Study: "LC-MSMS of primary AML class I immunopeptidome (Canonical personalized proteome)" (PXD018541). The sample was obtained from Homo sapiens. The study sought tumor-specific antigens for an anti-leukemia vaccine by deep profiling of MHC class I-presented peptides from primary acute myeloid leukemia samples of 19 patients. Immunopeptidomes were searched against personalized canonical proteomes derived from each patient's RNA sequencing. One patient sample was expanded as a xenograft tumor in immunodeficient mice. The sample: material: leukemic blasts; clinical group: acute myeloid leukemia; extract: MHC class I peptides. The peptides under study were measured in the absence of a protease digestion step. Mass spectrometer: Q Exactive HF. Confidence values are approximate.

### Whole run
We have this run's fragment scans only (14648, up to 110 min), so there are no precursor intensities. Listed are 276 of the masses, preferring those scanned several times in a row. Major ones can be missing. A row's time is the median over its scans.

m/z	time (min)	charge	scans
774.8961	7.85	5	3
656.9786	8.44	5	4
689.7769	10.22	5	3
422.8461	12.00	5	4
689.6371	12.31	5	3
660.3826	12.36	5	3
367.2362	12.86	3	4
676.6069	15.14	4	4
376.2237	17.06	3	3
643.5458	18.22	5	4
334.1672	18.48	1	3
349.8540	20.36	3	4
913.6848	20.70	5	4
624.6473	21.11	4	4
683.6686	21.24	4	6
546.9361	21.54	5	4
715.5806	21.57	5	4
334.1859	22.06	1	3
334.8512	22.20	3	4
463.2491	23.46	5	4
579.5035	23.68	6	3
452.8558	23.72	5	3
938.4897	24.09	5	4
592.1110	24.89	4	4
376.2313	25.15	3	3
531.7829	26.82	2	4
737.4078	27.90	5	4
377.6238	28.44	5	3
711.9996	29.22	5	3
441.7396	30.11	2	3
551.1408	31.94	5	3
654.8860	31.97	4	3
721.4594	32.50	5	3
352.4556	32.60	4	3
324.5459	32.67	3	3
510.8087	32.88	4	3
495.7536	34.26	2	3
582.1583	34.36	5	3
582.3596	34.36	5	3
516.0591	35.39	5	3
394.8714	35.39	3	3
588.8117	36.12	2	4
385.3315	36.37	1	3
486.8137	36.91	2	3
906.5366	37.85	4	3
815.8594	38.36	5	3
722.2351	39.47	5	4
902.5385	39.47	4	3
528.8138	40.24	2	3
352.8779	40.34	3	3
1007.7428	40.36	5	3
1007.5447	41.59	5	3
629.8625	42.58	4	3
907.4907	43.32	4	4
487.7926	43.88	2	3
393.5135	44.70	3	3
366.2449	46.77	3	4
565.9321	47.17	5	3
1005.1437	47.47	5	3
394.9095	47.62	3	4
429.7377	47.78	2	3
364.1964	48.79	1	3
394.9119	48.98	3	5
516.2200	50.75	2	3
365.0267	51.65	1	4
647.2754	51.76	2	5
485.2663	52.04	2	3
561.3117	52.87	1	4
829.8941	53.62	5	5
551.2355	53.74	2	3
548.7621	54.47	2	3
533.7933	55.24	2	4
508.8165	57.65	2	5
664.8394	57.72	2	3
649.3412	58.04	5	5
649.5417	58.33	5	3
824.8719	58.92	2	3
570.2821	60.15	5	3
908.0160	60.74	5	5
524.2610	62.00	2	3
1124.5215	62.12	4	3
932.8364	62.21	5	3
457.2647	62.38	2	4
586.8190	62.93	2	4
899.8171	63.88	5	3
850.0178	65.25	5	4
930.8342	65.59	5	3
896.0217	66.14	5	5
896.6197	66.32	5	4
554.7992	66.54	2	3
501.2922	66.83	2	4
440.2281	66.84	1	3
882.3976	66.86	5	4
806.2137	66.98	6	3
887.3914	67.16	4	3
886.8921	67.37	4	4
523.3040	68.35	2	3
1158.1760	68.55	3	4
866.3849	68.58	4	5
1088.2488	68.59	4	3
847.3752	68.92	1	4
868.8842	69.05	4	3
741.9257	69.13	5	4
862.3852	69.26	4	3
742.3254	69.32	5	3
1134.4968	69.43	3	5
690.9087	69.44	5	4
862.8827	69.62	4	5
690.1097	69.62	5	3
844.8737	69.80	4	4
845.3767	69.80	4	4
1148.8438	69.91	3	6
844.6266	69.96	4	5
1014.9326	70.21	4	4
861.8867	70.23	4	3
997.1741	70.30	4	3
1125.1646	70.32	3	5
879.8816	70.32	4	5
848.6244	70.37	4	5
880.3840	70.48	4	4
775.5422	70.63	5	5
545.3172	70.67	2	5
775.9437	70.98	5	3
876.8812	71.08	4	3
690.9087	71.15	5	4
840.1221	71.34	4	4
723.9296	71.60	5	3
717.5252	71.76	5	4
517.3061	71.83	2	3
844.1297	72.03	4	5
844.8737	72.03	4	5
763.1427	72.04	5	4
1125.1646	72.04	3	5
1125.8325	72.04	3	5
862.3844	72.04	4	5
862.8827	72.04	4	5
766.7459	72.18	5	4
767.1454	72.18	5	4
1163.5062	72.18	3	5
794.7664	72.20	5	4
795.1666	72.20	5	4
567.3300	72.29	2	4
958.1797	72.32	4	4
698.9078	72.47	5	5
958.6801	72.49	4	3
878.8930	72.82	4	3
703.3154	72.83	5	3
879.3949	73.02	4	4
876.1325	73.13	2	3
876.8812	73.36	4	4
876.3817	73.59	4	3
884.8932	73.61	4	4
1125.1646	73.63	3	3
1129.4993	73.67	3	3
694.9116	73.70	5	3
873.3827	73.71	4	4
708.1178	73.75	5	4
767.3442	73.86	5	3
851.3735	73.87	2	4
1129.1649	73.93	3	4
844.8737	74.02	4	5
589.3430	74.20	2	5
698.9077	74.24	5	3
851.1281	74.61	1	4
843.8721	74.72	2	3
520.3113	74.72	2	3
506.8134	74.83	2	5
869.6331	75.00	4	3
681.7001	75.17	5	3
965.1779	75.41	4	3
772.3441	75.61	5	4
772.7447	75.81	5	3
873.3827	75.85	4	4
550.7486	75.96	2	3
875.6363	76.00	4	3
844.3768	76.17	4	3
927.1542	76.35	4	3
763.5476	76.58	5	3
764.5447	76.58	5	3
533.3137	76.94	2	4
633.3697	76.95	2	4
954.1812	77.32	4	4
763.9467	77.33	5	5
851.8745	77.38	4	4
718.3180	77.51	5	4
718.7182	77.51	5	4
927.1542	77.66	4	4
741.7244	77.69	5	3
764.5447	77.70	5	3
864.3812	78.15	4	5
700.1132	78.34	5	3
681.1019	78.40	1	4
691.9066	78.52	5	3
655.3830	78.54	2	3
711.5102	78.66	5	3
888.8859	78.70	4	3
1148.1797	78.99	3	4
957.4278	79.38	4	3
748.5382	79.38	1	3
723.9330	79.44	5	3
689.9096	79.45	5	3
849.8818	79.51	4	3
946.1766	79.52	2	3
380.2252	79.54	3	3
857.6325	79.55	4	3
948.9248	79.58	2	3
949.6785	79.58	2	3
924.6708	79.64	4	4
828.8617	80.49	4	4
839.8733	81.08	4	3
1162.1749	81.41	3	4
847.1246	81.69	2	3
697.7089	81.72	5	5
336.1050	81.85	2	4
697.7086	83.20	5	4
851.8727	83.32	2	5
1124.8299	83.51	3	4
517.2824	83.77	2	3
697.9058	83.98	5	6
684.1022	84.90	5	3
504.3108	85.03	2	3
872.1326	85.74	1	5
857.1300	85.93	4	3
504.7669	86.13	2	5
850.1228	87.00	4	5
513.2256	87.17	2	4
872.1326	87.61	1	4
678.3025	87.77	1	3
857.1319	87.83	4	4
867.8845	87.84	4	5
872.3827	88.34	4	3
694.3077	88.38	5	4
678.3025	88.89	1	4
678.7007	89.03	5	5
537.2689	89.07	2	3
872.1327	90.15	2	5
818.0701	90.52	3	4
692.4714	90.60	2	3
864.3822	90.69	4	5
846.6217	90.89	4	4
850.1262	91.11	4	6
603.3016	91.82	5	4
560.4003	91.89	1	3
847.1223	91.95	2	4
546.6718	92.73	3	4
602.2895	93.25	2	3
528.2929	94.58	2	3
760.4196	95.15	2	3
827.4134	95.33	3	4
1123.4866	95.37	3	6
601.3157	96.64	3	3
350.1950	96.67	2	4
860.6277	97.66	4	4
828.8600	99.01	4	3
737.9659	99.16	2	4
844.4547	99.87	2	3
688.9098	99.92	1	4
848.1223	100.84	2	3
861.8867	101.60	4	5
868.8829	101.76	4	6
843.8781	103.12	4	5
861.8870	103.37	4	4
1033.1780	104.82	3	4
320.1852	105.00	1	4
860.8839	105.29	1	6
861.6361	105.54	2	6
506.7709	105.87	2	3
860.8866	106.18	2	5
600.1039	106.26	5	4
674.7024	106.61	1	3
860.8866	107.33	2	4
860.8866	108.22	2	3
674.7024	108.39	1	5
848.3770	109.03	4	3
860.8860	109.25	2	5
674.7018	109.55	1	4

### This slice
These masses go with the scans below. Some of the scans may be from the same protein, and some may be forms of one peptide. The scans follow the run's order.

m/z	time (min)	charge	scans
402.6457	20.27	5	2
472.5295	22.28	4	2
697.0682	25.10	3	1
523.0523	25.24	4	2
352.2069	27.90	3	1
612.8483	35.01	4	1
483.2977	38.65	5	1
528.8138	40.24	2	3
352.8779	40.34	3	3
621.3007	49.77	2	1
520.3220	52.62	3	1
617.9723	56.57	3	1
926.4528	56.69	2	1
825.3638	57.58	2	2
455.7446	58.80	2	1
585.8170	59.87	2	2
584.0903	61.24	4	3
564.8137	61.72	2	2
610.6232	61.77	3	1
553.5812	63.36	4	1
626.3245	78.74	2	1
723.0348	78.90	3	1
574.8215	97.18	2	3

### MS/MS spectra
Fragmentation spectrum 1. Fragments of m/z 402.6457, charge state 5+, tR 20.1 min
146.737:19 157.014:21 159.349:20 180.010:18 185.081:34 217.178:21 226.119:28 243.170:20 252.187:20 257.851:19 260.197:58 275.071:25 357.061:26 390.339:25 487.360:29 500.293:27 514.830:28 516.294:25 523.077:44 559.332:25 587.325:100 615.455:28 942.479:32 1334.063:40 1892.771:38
Ions assigned:
ion	m/z
y(2)	260.197
y(4)	487.360
y(5)	615.455
b(5)	516.294
b(6)	587.325
b(11)	942.479
y(2)-NH3	243.170
a(6)	559.332
int(APG)	226.119
Suggested sequence: SGKRSAPGGGSKVPQKKVKL
Certainty: good

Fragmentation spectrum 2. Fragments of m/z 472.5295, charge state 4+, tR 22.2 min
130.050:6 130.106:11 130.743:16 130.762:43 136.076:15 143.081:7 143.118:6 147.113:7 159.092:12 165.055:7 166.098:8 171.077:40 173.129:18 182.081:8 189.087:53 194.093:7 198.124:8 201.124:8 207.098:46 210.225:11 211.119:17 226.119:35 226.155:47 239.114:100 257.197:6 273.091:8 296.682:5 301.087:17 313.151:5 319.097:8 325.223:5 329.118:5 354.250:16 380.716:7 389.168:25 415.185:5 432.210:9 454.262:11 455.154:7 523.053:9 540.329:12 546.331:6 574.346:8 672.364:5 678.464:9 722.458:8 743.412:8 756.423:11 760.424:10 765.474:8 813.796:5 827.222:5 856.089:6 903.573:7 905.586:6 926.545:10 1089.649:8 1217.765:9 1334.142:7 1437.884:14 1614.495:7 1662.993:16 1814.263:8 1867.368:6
Ions assigned:
ion	m/z
y(2)	207.098
y(4)	432.210
y(7)	756.423
b(2)	239.114
b(5)++	296.682
b(5)+++	198.124
y(2)-H2O	189.087
y(4)-NH3	415.185
y(10)-H2O++	546.331
b(5)-H2O	574.346
b(6)-H2O	760.424
b(6)-H2O++	380.716
b(12)-H2O	1437.884
b(14)-H2O	1662.993
a(2)	211.119
int(PQS)	313.151
int(PKV)	325.223
int(PKK)	354.250
int(PKKW)	540.329
int(PKKPKV)	678.464
int(PKKWPK)	765.474
Imm-W	159.092
Suggested sequence: HTPKKWPKKPKVPQST
Certainty: good

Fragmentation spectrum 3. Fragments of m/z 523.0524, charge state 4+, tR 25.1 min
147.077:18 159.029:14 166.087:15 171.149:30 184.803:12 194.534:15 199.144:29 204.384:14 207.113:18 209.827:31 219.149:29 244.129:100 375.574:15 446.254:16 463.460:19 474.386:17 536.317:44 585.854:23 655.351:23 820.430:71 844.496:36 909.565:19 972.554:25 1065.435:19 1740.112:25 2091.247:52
Ions assigned:
ion	m/z
y(1)	147.077
y(2)	244.129
y(7)	844.496
y(8)	972.554
y(9)++	536.317
y(10)++	585.854
b(9)	820.430
b(8)-H2O	655.351
int(VV-CO)	171.149
int(VV)	199.144
Suggested sequence: KGKGASGSFVVVQKSRKTPQ
Certainty: good

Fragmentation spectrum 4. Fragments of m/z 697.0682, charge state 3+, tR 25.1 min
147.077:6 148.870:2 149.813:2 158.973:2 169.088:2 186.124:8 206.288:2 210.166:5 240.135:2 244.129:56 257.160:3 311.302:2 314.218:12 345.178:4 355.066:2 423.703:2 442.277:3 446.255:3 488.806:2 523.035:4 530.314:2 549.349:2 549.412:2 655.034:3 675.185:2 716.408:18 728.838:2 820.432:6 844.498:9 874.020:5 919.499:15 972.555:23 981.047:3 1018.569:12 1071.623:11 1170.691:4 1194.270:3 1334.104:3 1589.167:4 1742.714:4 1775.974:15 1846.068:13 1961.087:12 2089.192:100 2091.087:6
Same neutral mass as scan 3, in a different charge state and at about the same time. The peaks in common include scan 3's b(9), y(1), y(2), y(7) and y(8).
Ions assigned:
ion	m/z
y(1)	147.077
y(2)	244.129
y(3)	345.178
y(6)	716.408
y(7)	844.498
y(8)	972.555
y(9)	1071.623
y(10)	1170.691
y(17)	1775.974
y(19)	1961.087
y(19)++	981.047
b(2)	186.124
b(3)	314.218
b(5)	442.277
b(9)	820.432
b(10)	919.499
b(11)	1018.569
b(18)	1846.068
p	2089.192
int(QK)	257.160
Suggested sequence: KGKGASGSFVVVQKSRKTPQ
Certainty: firm

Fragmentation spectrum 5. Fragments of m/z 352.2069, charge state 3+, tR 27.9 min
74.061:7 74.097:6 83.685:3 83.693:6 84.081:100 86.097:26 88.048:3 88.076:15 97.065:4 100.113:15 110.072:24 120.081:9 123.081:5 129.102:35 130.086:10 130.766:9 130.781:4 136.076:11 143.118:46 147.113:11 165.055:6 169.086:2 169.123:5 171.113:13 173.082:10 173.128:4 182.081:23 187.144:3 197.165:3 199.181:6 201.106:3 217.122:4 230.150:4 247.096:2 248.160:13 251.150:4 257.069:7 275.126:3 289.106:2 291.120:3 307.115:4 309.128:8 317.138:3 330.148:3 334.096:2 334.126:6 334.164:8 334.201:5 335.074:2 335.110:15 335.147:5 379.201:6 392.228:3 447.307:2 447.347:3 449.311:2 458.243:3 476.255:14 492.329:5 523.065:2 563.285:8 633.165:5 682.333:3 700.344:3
Ions assigned:
ion	m/z
y(1)	147.113
y(1)++	74.061
y(2)	248.160
y(3)	379.201
y(4)	476.255
y(5)	563.285
y(6)	700.344
b(4)	492.329
y(1)-H2O	129.102
y(1)-NH3	130.086
y(2)-H2O	230.150
y(4)-H2O	458.243
y(6)-H2O	682.333
int(PMT)	330.148
Imm-K-NH3	84.081
Imm-L/I	86.097
Imm-H	110.072
Suggested sequence: KLLHSPMTK
Certainty: firm

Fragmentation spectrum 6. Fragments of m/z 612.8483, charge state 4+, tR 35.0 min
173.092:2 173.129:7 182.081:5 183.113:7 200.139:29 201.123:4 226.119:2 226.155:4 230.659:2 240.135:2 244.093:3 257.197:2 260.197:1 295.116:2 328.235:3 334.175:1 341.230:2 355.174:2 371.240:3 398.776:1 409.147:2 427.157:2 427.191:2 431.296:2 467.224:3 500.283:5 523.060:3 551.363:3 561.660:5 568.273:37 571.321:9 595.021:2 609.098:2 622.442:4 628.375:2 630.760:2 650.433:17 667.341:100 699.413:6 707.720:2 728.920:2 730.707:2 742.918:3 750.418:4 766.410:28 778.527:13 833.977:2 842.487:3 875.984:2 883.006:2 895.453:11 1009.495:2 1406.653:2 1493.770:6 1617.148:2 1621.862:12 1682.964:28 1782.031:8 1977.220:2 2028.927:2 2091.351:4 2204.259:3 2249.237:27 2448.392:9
Ions assigned:
ion	m/z
y(1)	182.081
y(3)	467.224
y(4)	568.273
y(5)	667.341
y(5)++	334.175
y(6)	766.410
y(7)	895.453
y(8)	1009.495
y(13)	1493.770
y(14)	1621.862
y(19)+++	707.720
y(20)	2249.237
y(20)+++	750.418
b(2)	200.139
b(3)	328.235
b(6)	571.321
b(7)	699.413
b(16)	1682.964
b(16)+++	561.660
b(17)	1782.031
b(2)-NH3	183.113
b(17)-NH3++	883.006
int(VT-CO)	173.129
int(VT)	201.123
int(NE)	244.093
int(KK)	257.197
int(KKGG)	371.240
Suggested sequence: AKKGGEKKKGRSAINEVVTREY
Certainty: firm

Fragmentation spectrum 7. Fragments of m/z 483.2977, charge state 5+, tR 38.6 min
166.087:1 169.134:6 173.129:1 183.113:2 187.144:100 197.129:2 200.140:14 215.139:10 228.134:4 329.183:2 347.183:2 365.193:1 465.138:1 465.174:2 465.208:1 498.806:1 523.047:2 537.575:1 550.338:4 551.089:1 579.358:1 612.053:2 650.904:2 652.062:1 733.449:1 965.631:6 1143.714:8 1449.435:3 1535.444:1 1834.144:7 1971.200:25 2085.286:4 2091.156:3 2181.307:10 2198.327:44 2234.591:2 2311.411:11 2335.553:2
Ions assigned:
ion	m/z
y(10)	1143.714
y(16)	1834.144
y(16)+++	612.053
y(17)	1971.200
y(19)	2198.327
y(19)+++	733.449
y(20)	2311.411
b(2)	215.139
b(3)	329.183
y(19)-NH3	2181.307
b(2)-H2O	197.129
a(2)	187.144
int(IN-CO)	200.140
int(IN)	228.134
int(NIH)	365.193
Suggested sequence: TINIHKRIHGVGFKKRAPRAL
Certainty: good

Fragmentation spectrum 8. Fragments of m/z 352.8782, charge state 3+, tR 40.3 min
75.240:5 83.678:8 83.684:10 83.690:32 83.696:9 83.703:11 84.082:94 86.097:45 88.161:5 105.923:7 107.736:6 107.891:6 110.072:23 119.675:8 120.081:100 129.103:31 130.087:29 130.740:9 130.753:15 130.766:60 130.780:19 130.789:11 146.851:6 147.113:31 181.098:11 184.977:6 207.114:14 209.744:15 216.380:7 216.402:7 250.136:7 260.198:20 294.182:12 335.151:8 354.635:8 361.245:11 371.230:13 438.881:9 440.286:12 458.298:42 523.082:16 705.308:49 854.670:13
Ions assigned:
ion	m/z
y(1)	147.113
y(2)	260.198
y(3)	361.245
y(4)	458.298
y(1)-H2O	129.103
y(1)-NH3	130.087
y(4)-H2O	440.286
y(5)-H2O++	294.182
Imm-K-NH3	84.082
Imm-L/I	86.097
Imm-H	110.072
Imm-F	120.081
Suggested sequence: KVHSFPTLK
Certainty: firm

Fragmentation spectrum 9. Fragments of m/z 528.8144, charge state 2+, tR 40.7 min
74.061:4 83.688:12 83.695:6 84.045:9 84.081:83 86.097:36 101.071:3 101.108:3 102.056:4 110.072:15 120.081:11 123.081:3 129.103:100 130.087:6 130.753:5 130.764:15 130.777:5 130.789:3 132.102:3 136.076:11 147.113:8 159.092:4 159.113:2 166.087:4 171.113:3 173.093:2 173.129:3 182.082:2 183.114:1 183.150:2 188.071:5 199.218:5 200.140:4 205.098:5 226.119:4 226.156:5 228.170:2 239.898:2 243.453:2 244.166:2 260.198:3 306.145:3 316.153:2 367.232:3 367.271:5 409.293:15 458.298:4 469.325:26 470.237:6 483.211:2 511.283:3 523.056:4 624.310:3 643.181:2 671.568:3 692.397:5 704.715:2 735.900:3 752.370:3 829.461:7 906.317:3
The same neutral mass as scan 8, at another charge and at about the same time. Shared peaks include scan 8's y(1), y(2) and y(4).
Ions assigned:
ion	m/z
y(1)	147.113
y(2)	260.198
y(4)	458.298
y(6)	692.397
y(7)	829.461
b(2)	228.170
y(1)-H2O	129.103
y(1)-NH3	130.087
a(1)	101.108
Imm-T	74.061
Imm-K-NH3	84.081
Imm-L/I	86.097
Imm-H	110.072
Imm-F	120.081
Suggested sequence: KVHSFPTLK
Certainty: firm

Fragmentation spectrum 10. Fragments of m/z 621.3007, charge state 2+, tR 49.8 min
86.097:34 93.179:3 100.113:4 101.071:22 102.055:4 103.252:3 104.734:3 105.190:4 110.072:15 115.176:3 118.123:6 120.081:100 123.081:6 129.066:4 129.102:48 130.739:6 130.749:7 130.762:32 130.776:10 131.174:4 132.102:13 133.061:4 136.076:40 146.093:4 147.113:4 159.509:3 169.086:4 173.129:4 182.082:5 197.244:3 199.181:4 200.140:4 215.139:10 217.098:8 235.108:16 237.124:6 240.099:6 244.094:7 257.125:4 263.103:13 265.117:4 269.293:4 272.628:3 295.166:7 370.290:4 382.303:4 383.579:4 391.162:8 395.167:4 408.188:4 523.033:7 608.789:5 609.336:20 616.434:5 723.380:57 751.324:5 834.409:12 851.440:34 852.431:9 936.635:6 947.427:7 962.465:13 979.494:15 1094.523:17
Ions assigned:
ion	m/z
y(1)	132.102
y(2)	295.166
y(5)	609.336
y(6)	723.380
y(7)	851.440
y(8)	979.494
y(9)	1094.523
b(2)	263.103
b(3)	391.162
b(8)	947.427
y(7)-NH3	834.409
y(8)-NH3	962.465
a(2)	235.108
int(TY-CO)	237.124
int(DQ)	244.094
int(QQ)	257.125
int(TY)	265.117
Imm-L/I	86.097
Imm-Q	101.071
Imm-F	120.081
Imm-Y	136.076
Suggested sequence: FDQQNGRTYL
Certainty: firm

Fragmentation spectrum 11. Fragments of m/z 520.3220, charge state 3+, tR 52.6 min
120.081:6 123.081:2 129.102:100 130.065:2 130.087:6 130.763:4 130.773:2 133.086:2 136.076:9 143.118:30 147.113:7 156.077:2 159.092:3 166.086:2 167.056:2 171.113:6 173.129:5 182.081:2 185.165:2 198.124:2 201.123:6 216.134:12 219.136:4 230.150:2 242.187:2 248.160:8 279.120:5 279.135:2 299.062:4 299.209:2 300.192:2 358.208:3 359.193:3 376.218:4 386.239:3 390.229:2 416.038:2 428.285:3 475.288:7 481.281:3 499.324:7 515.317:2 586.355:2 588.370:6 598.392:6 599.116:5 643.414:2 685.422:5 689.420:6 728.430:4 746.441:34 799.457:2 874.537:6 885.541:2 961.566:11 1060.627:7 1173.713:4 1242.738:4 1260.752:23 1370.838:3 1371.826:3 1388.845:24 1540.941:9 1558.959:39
Ions assigned:
ion	m/z
y(1)	147.113
y(2)	248.160
y(3)	376.218
y(4)	475.288
y(5)	588.370
y(6)	689.420
y(7)	746.441
y(8)	874.537
y(9)	961.566
y(10)	1060.627
y(11)	1173.713
y(12)	1260.752
y(13)	1388.845
b(2)	171.113
b(3)	299.209
b(4)	386.239
b(5)	499.324
b(6)	598.392
b(7)	685.422
y(1)-H2O	129.102
y(1)-NH3	130.087
y(2)-H2O	230.150
y(3)-H2O	358.208
y(3)-NH3	359.193
y(7)-H2O	728.430
y(12)-H2O	1242.738
y(13)-H2O	1370.838
y(13)-NH3	1371.826
a(2)	143.118
p	1558.959
int(SL-CO)	173.129
int(KS-H2O)	198.124
int(SL)	201.123
int(KS)	216.134
int(LK)	242.187
int(SLV)	300.192
int(KSLV)	428.285
Suggested sequence: GLKSLVSKGTLVQTK
Certainty: tentative
Competing matches: GIKSLVSKGTLVQTK (tentative)

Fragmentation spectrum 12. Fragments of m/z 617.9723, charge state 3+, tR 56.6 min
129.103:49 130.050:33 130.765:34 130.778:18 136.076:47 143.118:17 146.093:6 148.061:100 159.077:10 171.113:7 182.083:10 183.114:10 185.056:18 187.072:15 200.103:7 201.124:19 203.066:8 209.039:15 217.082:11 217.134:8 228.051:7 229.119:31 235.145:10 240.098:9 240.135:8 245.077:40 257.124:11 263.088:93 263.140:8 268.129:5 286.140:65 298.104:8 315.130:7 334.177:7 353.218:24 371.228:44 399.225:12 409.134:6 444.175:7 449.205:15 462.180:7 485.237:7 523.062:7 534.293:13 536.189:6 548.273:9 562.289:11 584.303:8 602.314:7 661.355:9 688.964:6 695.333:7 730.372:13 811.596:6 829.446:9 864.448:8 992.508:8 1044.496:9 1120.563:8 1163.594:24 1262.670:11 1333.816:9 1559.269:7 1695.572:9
Ions assigned:
ion	m/z
y(1)	148.061
y(2)	263.088
y(4)	462.180
b(2)	229.119
b(3)	286.140
b(4)	399.225
b(5)	562.289
b(6)	661.355
b(11)	1163.594
b(12)	1262.670
y(1)-H2O	130.050
y(2)-H2O	245.077
y(4)-H2O	444.175
b(3)-H2O	268.129
b(7)-H2O	730.372
a(2)	201.124
a(4)	371.228
a(5)	534.293
int(GI-CO)	143.118
int(GT)	159.077
int(GI)	171.113
int(AD)	187.072
int(QA)	200.103
int(SE)	217.082
int(YV-CO)	235.145
int(QQ)	257.124
int(YV)	263.140
int(QAD)	315.130
int(GIY)	334.177
int(DGIY)	449.205
Imm-Y	136.076
Suggested sequence: LDGIYVSEKGTVQQADE
Certainty: firm

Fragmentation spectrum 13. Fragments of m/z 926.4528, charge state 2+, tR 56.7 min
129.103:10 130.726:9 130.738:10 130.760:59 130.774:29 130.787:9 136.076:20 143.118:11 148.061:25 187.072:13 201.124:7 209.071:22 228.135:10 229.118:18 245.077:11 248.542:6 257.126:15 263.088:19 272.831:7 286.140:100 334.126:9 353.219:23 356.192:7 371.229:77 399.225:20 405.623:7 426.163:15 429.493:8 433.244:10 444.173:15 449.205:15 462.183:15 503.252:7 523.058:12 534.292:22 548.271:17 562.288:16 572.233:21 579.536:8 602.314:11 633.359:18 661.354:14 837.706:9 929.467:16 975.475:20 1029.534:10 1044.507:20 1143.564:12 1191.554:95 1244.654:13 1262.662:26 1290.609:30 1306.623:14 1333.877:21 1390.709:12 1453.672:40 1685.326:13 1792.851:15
Same neutral mass as scan 12, in a different charge state and at about the same time. Shared peaks include scan 12's b(3), b(4), b(5), b(6), b(12), y(1), y(2) and y(4).
Ions assigned:
ion	m/z
y(1)	148.061
y(2)	263.088
y(3)	334.126
y(4)	462.183
y(9)	975.475
y(11)	1191.554
y(12)	1290.609
y(13)	1453.672
b(2)	229.118
b(3)	286.140
b(4)	399.225
b(5)	562.288
b(6)	661.354
b(12)	1262.662
b(13)	1390.709
y(2)-H2O	245.077
y(4)-H2O	444.173
y(5)-H2O	572.233
b(12)-H2O	1244.654
a(2)	201.124
a(4)	371.229
a(5)	534.292
a(6)	633.359
int(AD)	187.072
int(VQ)	228.135
int(QQ)	257.126
int(VQQ)	356.192
int(GIYV)	433.244
int(DGIY)	449.205
Imm-Y	136.076
Suggested sequence: LDGIYVSEKGTVQQADE
Certainty: firm

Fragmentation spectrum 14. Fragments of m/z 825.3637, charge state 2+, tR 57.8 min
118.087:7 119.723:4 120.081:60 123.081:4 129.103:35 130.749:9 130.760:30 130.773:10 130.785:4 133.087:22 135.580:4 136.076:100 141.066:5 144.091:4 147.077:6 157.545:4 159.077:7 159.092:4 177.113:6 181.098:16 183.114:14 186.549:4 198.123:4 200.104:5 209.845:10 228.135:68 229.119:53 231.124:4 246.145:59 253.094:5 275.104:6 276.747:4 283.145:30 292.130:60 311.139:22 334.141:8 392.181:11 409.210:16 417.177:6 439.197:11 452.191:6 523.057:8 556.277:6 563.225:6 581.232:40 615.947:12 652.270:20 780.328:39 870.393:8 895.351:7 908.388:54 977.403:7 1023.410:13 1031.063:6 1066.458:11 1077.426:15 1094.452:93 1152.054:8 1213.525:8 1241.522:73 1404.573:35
Ions assigned: none made
Suggested sequence: not identified

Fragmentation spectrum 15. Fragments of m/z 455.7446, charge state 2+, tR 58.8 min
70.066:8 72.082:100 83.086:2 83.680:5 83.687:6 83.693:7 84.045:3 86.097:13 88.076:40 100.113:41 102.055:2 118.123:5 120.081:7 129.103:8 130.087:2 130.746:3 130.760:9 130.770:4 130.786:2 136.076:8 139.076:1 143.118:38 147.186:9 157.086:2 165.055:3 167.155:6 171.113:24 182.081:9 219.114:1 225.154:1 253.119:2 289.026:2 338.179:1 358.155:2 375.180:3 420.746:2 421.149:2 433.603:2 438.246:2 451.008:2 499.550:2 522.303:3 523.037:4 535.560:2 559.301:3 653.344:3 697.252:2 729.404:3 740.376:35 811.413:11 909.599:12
Ions assigned:
ion	m/z
y(1)	182.081
y(2)	253.119
y(4)	522.303
y(5)	653.344
y(6)	740.376
y(7)	811.413
b(2)	171.113
b(7)	729.404
a(2)	143.118
int(SMR)	375.180
Imm-V	72.082
Imm-L/I	86.097
Imm-Y	136.076
Suggested sequence: VASMRLAY
Certainty: firm

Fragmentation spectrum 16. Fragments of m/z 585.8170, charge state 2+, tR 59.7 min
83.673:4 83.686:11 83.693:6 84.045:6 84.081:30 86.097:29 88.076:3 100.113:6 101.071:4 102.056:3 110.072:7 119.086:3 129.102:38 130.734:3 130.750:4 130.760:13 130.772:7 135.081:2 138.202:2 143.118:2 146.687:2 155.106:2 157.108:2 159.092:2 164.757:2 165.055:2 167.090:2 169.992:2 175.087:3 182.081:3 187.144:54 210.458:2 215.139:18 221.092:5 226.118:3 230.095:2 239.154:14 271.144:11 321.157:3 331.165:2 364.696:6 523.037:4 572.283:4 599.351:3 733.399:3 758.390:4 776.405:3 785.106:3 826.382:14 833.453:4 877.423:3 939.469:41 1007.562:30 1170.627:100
Ions assigned:
ion	m/z
y(1)	182.081
y(4)	572.283
y(5)++	364.696
b(2)	215.139
b(5)	599.351
b(7)	833.453
y(2)-NH3	321.157
y(6)-NH3	826.382
y(7)-NH3	939.469
a(2)	187.144
p	1170.627
Imm-L/I	86.097
Suggested sequence: TIIDRSFRY
Certainty: firm

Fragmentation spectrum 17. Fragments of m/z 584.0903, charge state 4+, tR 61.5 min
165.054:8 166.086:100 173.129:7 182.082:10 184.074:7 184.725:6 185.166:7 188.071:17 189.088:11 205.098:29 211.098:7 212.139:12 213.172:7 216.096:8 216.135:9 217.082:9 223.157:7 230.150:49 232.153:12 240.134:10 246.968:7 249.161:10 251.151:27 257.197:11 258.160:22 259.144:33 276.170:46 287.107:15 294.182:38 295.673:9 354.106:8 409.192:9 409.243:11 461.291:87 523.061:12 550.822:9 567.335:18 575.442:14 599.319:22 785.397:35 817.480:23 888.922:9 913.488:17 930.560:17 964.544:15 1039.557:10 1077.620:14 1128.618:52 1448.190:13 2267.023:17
Ions assigned:
ion	m/z
y(1)	166.086
y(2)	294.182
y(5)	599.319
y(6)	785.397
y(7)	913.488
y(9)	1128.618
b(2)	276.170
b(2)-H2O	258.160
b(2)-NH3	259.144
int(PGRQK)	567.335
Suggested sequence: KFPGRQKIHISKKWGFTKF
Certainty: good

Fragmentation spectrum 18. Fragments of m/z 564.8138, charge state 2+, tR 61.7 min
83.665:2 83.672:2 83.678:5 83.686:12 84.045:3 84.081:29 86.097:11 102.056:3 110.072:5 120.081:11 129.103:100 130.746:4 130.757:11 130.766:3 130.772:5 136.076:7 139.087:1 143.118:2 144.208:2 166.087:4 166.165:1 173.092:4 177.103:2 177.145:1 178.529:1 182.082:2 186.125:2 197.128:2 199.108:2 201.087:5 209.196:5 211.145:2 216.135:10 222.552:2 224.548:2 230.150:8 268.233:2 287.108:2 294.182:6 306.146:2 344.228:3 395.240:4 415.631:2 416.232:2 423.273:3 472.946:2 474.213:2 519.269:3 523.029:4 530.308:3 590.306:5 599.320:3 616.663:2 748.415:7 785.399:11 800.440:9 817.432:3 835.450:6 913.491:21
Against scan 17, this peptide measures about 1204.72 Da lighter. The peaks in common include that scan's y(1), y(2), y(5), y(6) and y(7).
Ions assigned:
ion	m/z
y(1)	166.087
y(2)	294.182
y(5)	599.320
y(6)	785.399
y(7)	913.491
b(2)	216.135
b(3)	344.228
b(4)	530.308
b(7)	835.450
b(2)-NH3	199.108
b(7)-H2O	817.432
int(GFT)	306.146
int(KWGF)	519.269
Imm-K-NH3	84.081
Imm-F	120.081
Suggested sequence: SKKWGFTKF
Certainty: firm

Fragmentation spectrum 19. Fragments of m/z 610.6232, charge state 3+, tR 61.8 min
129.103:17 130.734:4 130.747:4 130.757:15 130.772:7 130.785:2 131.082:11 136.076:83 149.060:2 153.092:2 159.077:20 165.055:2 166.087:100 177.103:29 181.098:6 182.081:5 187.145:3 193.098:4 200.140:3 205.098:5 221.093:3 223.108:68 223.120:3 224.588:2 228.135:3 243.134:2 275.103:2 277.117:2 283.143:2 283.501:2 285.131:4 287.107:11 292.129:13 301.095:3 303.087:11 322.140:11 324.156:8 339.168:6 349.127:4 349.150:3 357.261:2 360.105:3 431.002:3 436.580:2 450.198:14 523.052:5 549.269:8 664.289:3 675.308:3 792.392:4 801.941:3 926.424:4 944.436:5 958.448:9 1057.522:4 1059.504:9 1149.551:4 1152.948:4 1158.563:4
Ions assigned:
ion	m/z
y(1)	166.087
y(2)	223.108
y(3)	324.156
b(2)	159.077
b(3)	322.140
b(4)	450.198
b(5)	549.269
b(6)	664.289
b(7)	792.392
b(10)	1149.551
y(2)-H2O	205.098
a(2)	131.082
int(GY-CO)	193.098
int(QV-CO)	200.140
int(GY)	221.093
int(QV)	228.135
int(EL)	243.134
int(YQ)	292.129
int(GYQ)	349.150
int(DDE)	360.105
Imm-Y	136.076
Suggested sequence: TGYQVDKNKDDELTGF
Certainty: firm

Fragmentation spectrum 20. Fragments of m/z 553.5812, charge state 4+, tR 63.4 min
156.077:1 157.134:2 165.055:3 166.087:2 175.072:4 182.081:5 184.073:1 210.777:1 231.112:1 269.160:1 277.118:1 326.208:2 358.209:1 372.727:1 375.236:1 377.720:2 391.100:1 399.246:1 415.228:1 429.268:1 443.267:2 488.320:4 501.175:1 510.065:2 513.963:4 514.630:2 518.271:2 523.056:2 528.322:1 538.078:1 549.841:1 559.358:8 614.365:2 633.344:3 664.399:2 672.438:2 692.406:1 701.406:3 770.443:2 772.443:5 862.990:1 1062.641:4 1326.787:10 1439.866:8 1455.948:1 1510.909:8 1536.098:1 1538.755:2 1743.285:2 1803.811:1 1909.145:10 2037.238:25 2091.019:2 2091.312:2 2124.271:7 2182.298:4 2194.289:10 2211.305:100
Ions assigned:
ion	m/z
y(3)	375.236
y(4)	488.320
y(5)	559.358
y(6)	672.438
y(10)++	549.841
y(11)++	614.365
y(12)	1326.787
y(13)	1439.866
y(14)	1510.909
y(17)	1909.145
y(18)	2037.238
y(18)++++	510.065
y(19)	2124.271
y(19)++	1062.641
b(2)	175.072
b(6)	701.406
b(7)	772.443
b(8)++	443.267
b(14)++	770.443
b(14)+++	513.963
y(3)-NH3	358.209
b(7)-H2O++	377.720
p	2211.305
int(KNR)	399.246
Suggested sequence: SSKNRKAIVERAAQLAIRVT
Certainty: firm

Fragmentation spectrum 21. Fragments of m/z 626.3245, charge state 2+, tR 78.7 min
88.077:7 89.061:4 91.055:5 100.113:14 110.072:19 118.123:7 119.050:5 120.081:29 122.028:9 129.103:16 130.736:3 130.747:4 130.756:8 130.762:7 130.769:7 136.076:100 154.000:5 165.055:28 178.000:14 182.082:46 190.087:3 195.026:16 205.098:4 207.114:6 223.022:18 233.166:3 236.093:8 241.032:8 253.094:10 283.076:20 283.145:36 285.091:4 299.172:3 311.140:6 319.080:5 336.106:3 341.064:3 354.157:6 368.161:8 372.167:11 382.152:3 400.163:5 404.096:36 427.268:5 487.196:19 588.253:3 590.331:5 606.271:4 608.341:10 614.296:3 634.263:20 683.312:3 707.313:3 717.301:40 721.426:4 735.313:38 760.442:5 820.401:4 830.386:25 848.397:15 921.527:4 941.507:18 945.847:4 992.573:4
Ions assigned:
ion	m/z
y(1)	182.082
y(5)	608.341
y(6)	721.426
y(8)	941.507
b(2)	311.140
b(3)	368.161
a(2)	283.145
int(QGL)	299.172
int(IKQG)	427.268
Imm-F	120.081
Imm-Y	136.076
Suggested sequence: YFGYIKQGLY
Certainty: firm

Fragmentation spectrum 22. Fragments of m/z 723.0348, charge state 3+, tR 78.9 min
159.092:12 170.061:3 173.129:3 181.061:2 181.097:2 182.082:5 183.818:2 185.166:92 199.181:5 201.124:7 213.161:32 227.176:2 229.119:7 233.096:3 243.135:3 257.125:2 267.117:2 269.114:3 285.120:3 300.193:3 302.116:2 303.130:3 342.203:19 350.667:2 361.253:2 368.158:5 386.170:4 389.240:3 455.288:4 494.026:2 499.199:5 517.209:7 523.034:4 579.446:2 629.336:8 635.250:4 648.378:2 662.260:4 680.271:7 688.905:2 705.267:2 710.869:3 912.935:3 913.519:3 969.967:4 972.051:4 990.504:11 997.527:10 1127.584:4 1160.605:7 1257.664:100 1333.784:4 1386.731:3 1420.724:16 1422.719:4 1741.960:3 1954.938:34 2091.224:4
Ions assigned:
ion	m/z
y(3)	389.240
y(8)	990.504
y(10)	1160.605
y(11)	1257.664
y(11)++	629.336
y(12)	1420.724
y(12)++	710.869
y(18)	1954.938
b(2)	213.161
b(3)	300.193
y(2)-H2O	243.135
a(2)	185.166
int(LS-CO)	173.129
int(LS)	201.124
int(TM)	233.096
int(SGGT)	303.130
Suggested sequence: VLSGGTTMYPGIADRMQKEI
Certainty: good

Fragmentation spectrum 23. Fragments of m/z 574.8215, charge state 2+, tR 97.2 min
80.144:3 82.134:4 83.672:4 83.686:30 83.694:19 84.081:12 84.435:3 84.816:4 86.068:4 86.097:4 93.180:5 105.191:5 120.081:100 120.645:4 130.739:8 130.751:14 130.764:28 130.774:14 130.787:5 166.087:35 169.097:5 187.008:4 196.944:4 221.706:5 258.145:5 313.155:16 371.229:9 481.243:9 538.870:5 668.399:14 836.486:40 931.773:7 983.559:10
Ions assigned:
ion	m/z
y(1)	166.087
y(2)	313.155
y(4)	481.243
b(2)	258.145
b(3)	371.229
b(6)	668.399
b(8)	836.486
b(9)	983.559
int(PA)	169.097
Imm-K-NH3	84.081
Imm-L/I	86.097
Imm-F	120.081
Suggested sequence: KELPLSPAFF
Certainty: firm

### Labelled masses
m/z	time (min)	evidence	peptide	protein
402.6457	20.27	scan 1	SGKRSAPGGGSKVPQKKVKL	NPM1
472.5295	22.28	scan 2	HTPKKWPKKPKVPQST	RSL1D1
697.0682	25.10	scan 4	KGKGASGSFVVVQKSRKTPQ	HP1BP3
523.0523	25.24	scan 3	KGKGASGSFVVVQKSRKTPQ	HP1BP3
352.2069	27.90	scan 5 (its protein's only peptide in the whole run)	KLLHSPMTK	GNL3L (rests on one peptide)
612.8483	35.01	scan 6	AKKGGEKKKGRSAINEVVTREY	RPL31
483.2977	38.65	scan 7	TINIHKRIHGVGFKKRAPRAL	RPL31
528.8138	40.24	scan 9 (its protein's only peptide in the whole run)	KVHSFPTLK	P4HB (rests on one peptide)
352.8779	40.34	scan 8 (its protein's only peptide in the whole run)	KVHSFPTLK	P4HB (rests on one peptide)
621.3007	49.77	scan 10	FDQQNGRTYL	H1-10
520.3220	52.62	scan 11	GLKSLVSKGTLVQTK (I or L uncertain)	H1-2 (or a close relative)
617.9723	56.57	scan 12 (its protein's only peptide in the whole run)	LDGIYVSEKGTVQQADE	RPL9 (rests on one peptide)
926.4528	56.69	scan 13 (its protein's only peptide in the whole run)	LDGIYVSEKGTVQQADE	RPL9 (rests on one peptide)
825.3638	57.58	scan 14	unknown	-
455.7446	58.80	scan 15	VASMRLAY	ARFGAP2
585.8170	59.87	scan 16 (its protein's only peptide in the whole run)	TIIDRSFRY	MKI67 (rests on one peptide)
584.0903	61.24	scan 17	KFPGRQKIHISKKWGFTKF	RPL10L (or a close relative)
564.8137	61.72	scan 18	SKKWGFTKF	RPL10L (or a close relative)
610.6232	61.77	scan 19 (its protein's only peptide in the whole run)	TGYQVDKNKDDELTGF	CSTA (rests on one peptide)
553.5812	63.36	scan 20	SSKNRKAIVERAAQLAIRVT	RPL32
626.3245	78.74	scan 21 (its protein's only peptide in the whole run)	YFGYIKQGLY	NBAS (rests on one peptide)
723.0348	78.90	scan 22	VLSGGTTMYPGIADRMQKEI	ACTG1 (or a close relative)
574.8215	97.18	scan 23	KELPLSPAFF	PBXIP1

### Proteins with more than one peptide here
- Scans 6 and 7: 2 peptides of Large ribosomal subunit protein eL31 (RPL31, P62899). These scans cover residues 4-46 of its 125 residues.
- Scans 17 and 18: 2 peptides of Ribosomal protein uL16-like (RPL10L, Q96L21). These scans cover residues 158-176 of its 214 residues. Each could also come from a close relative.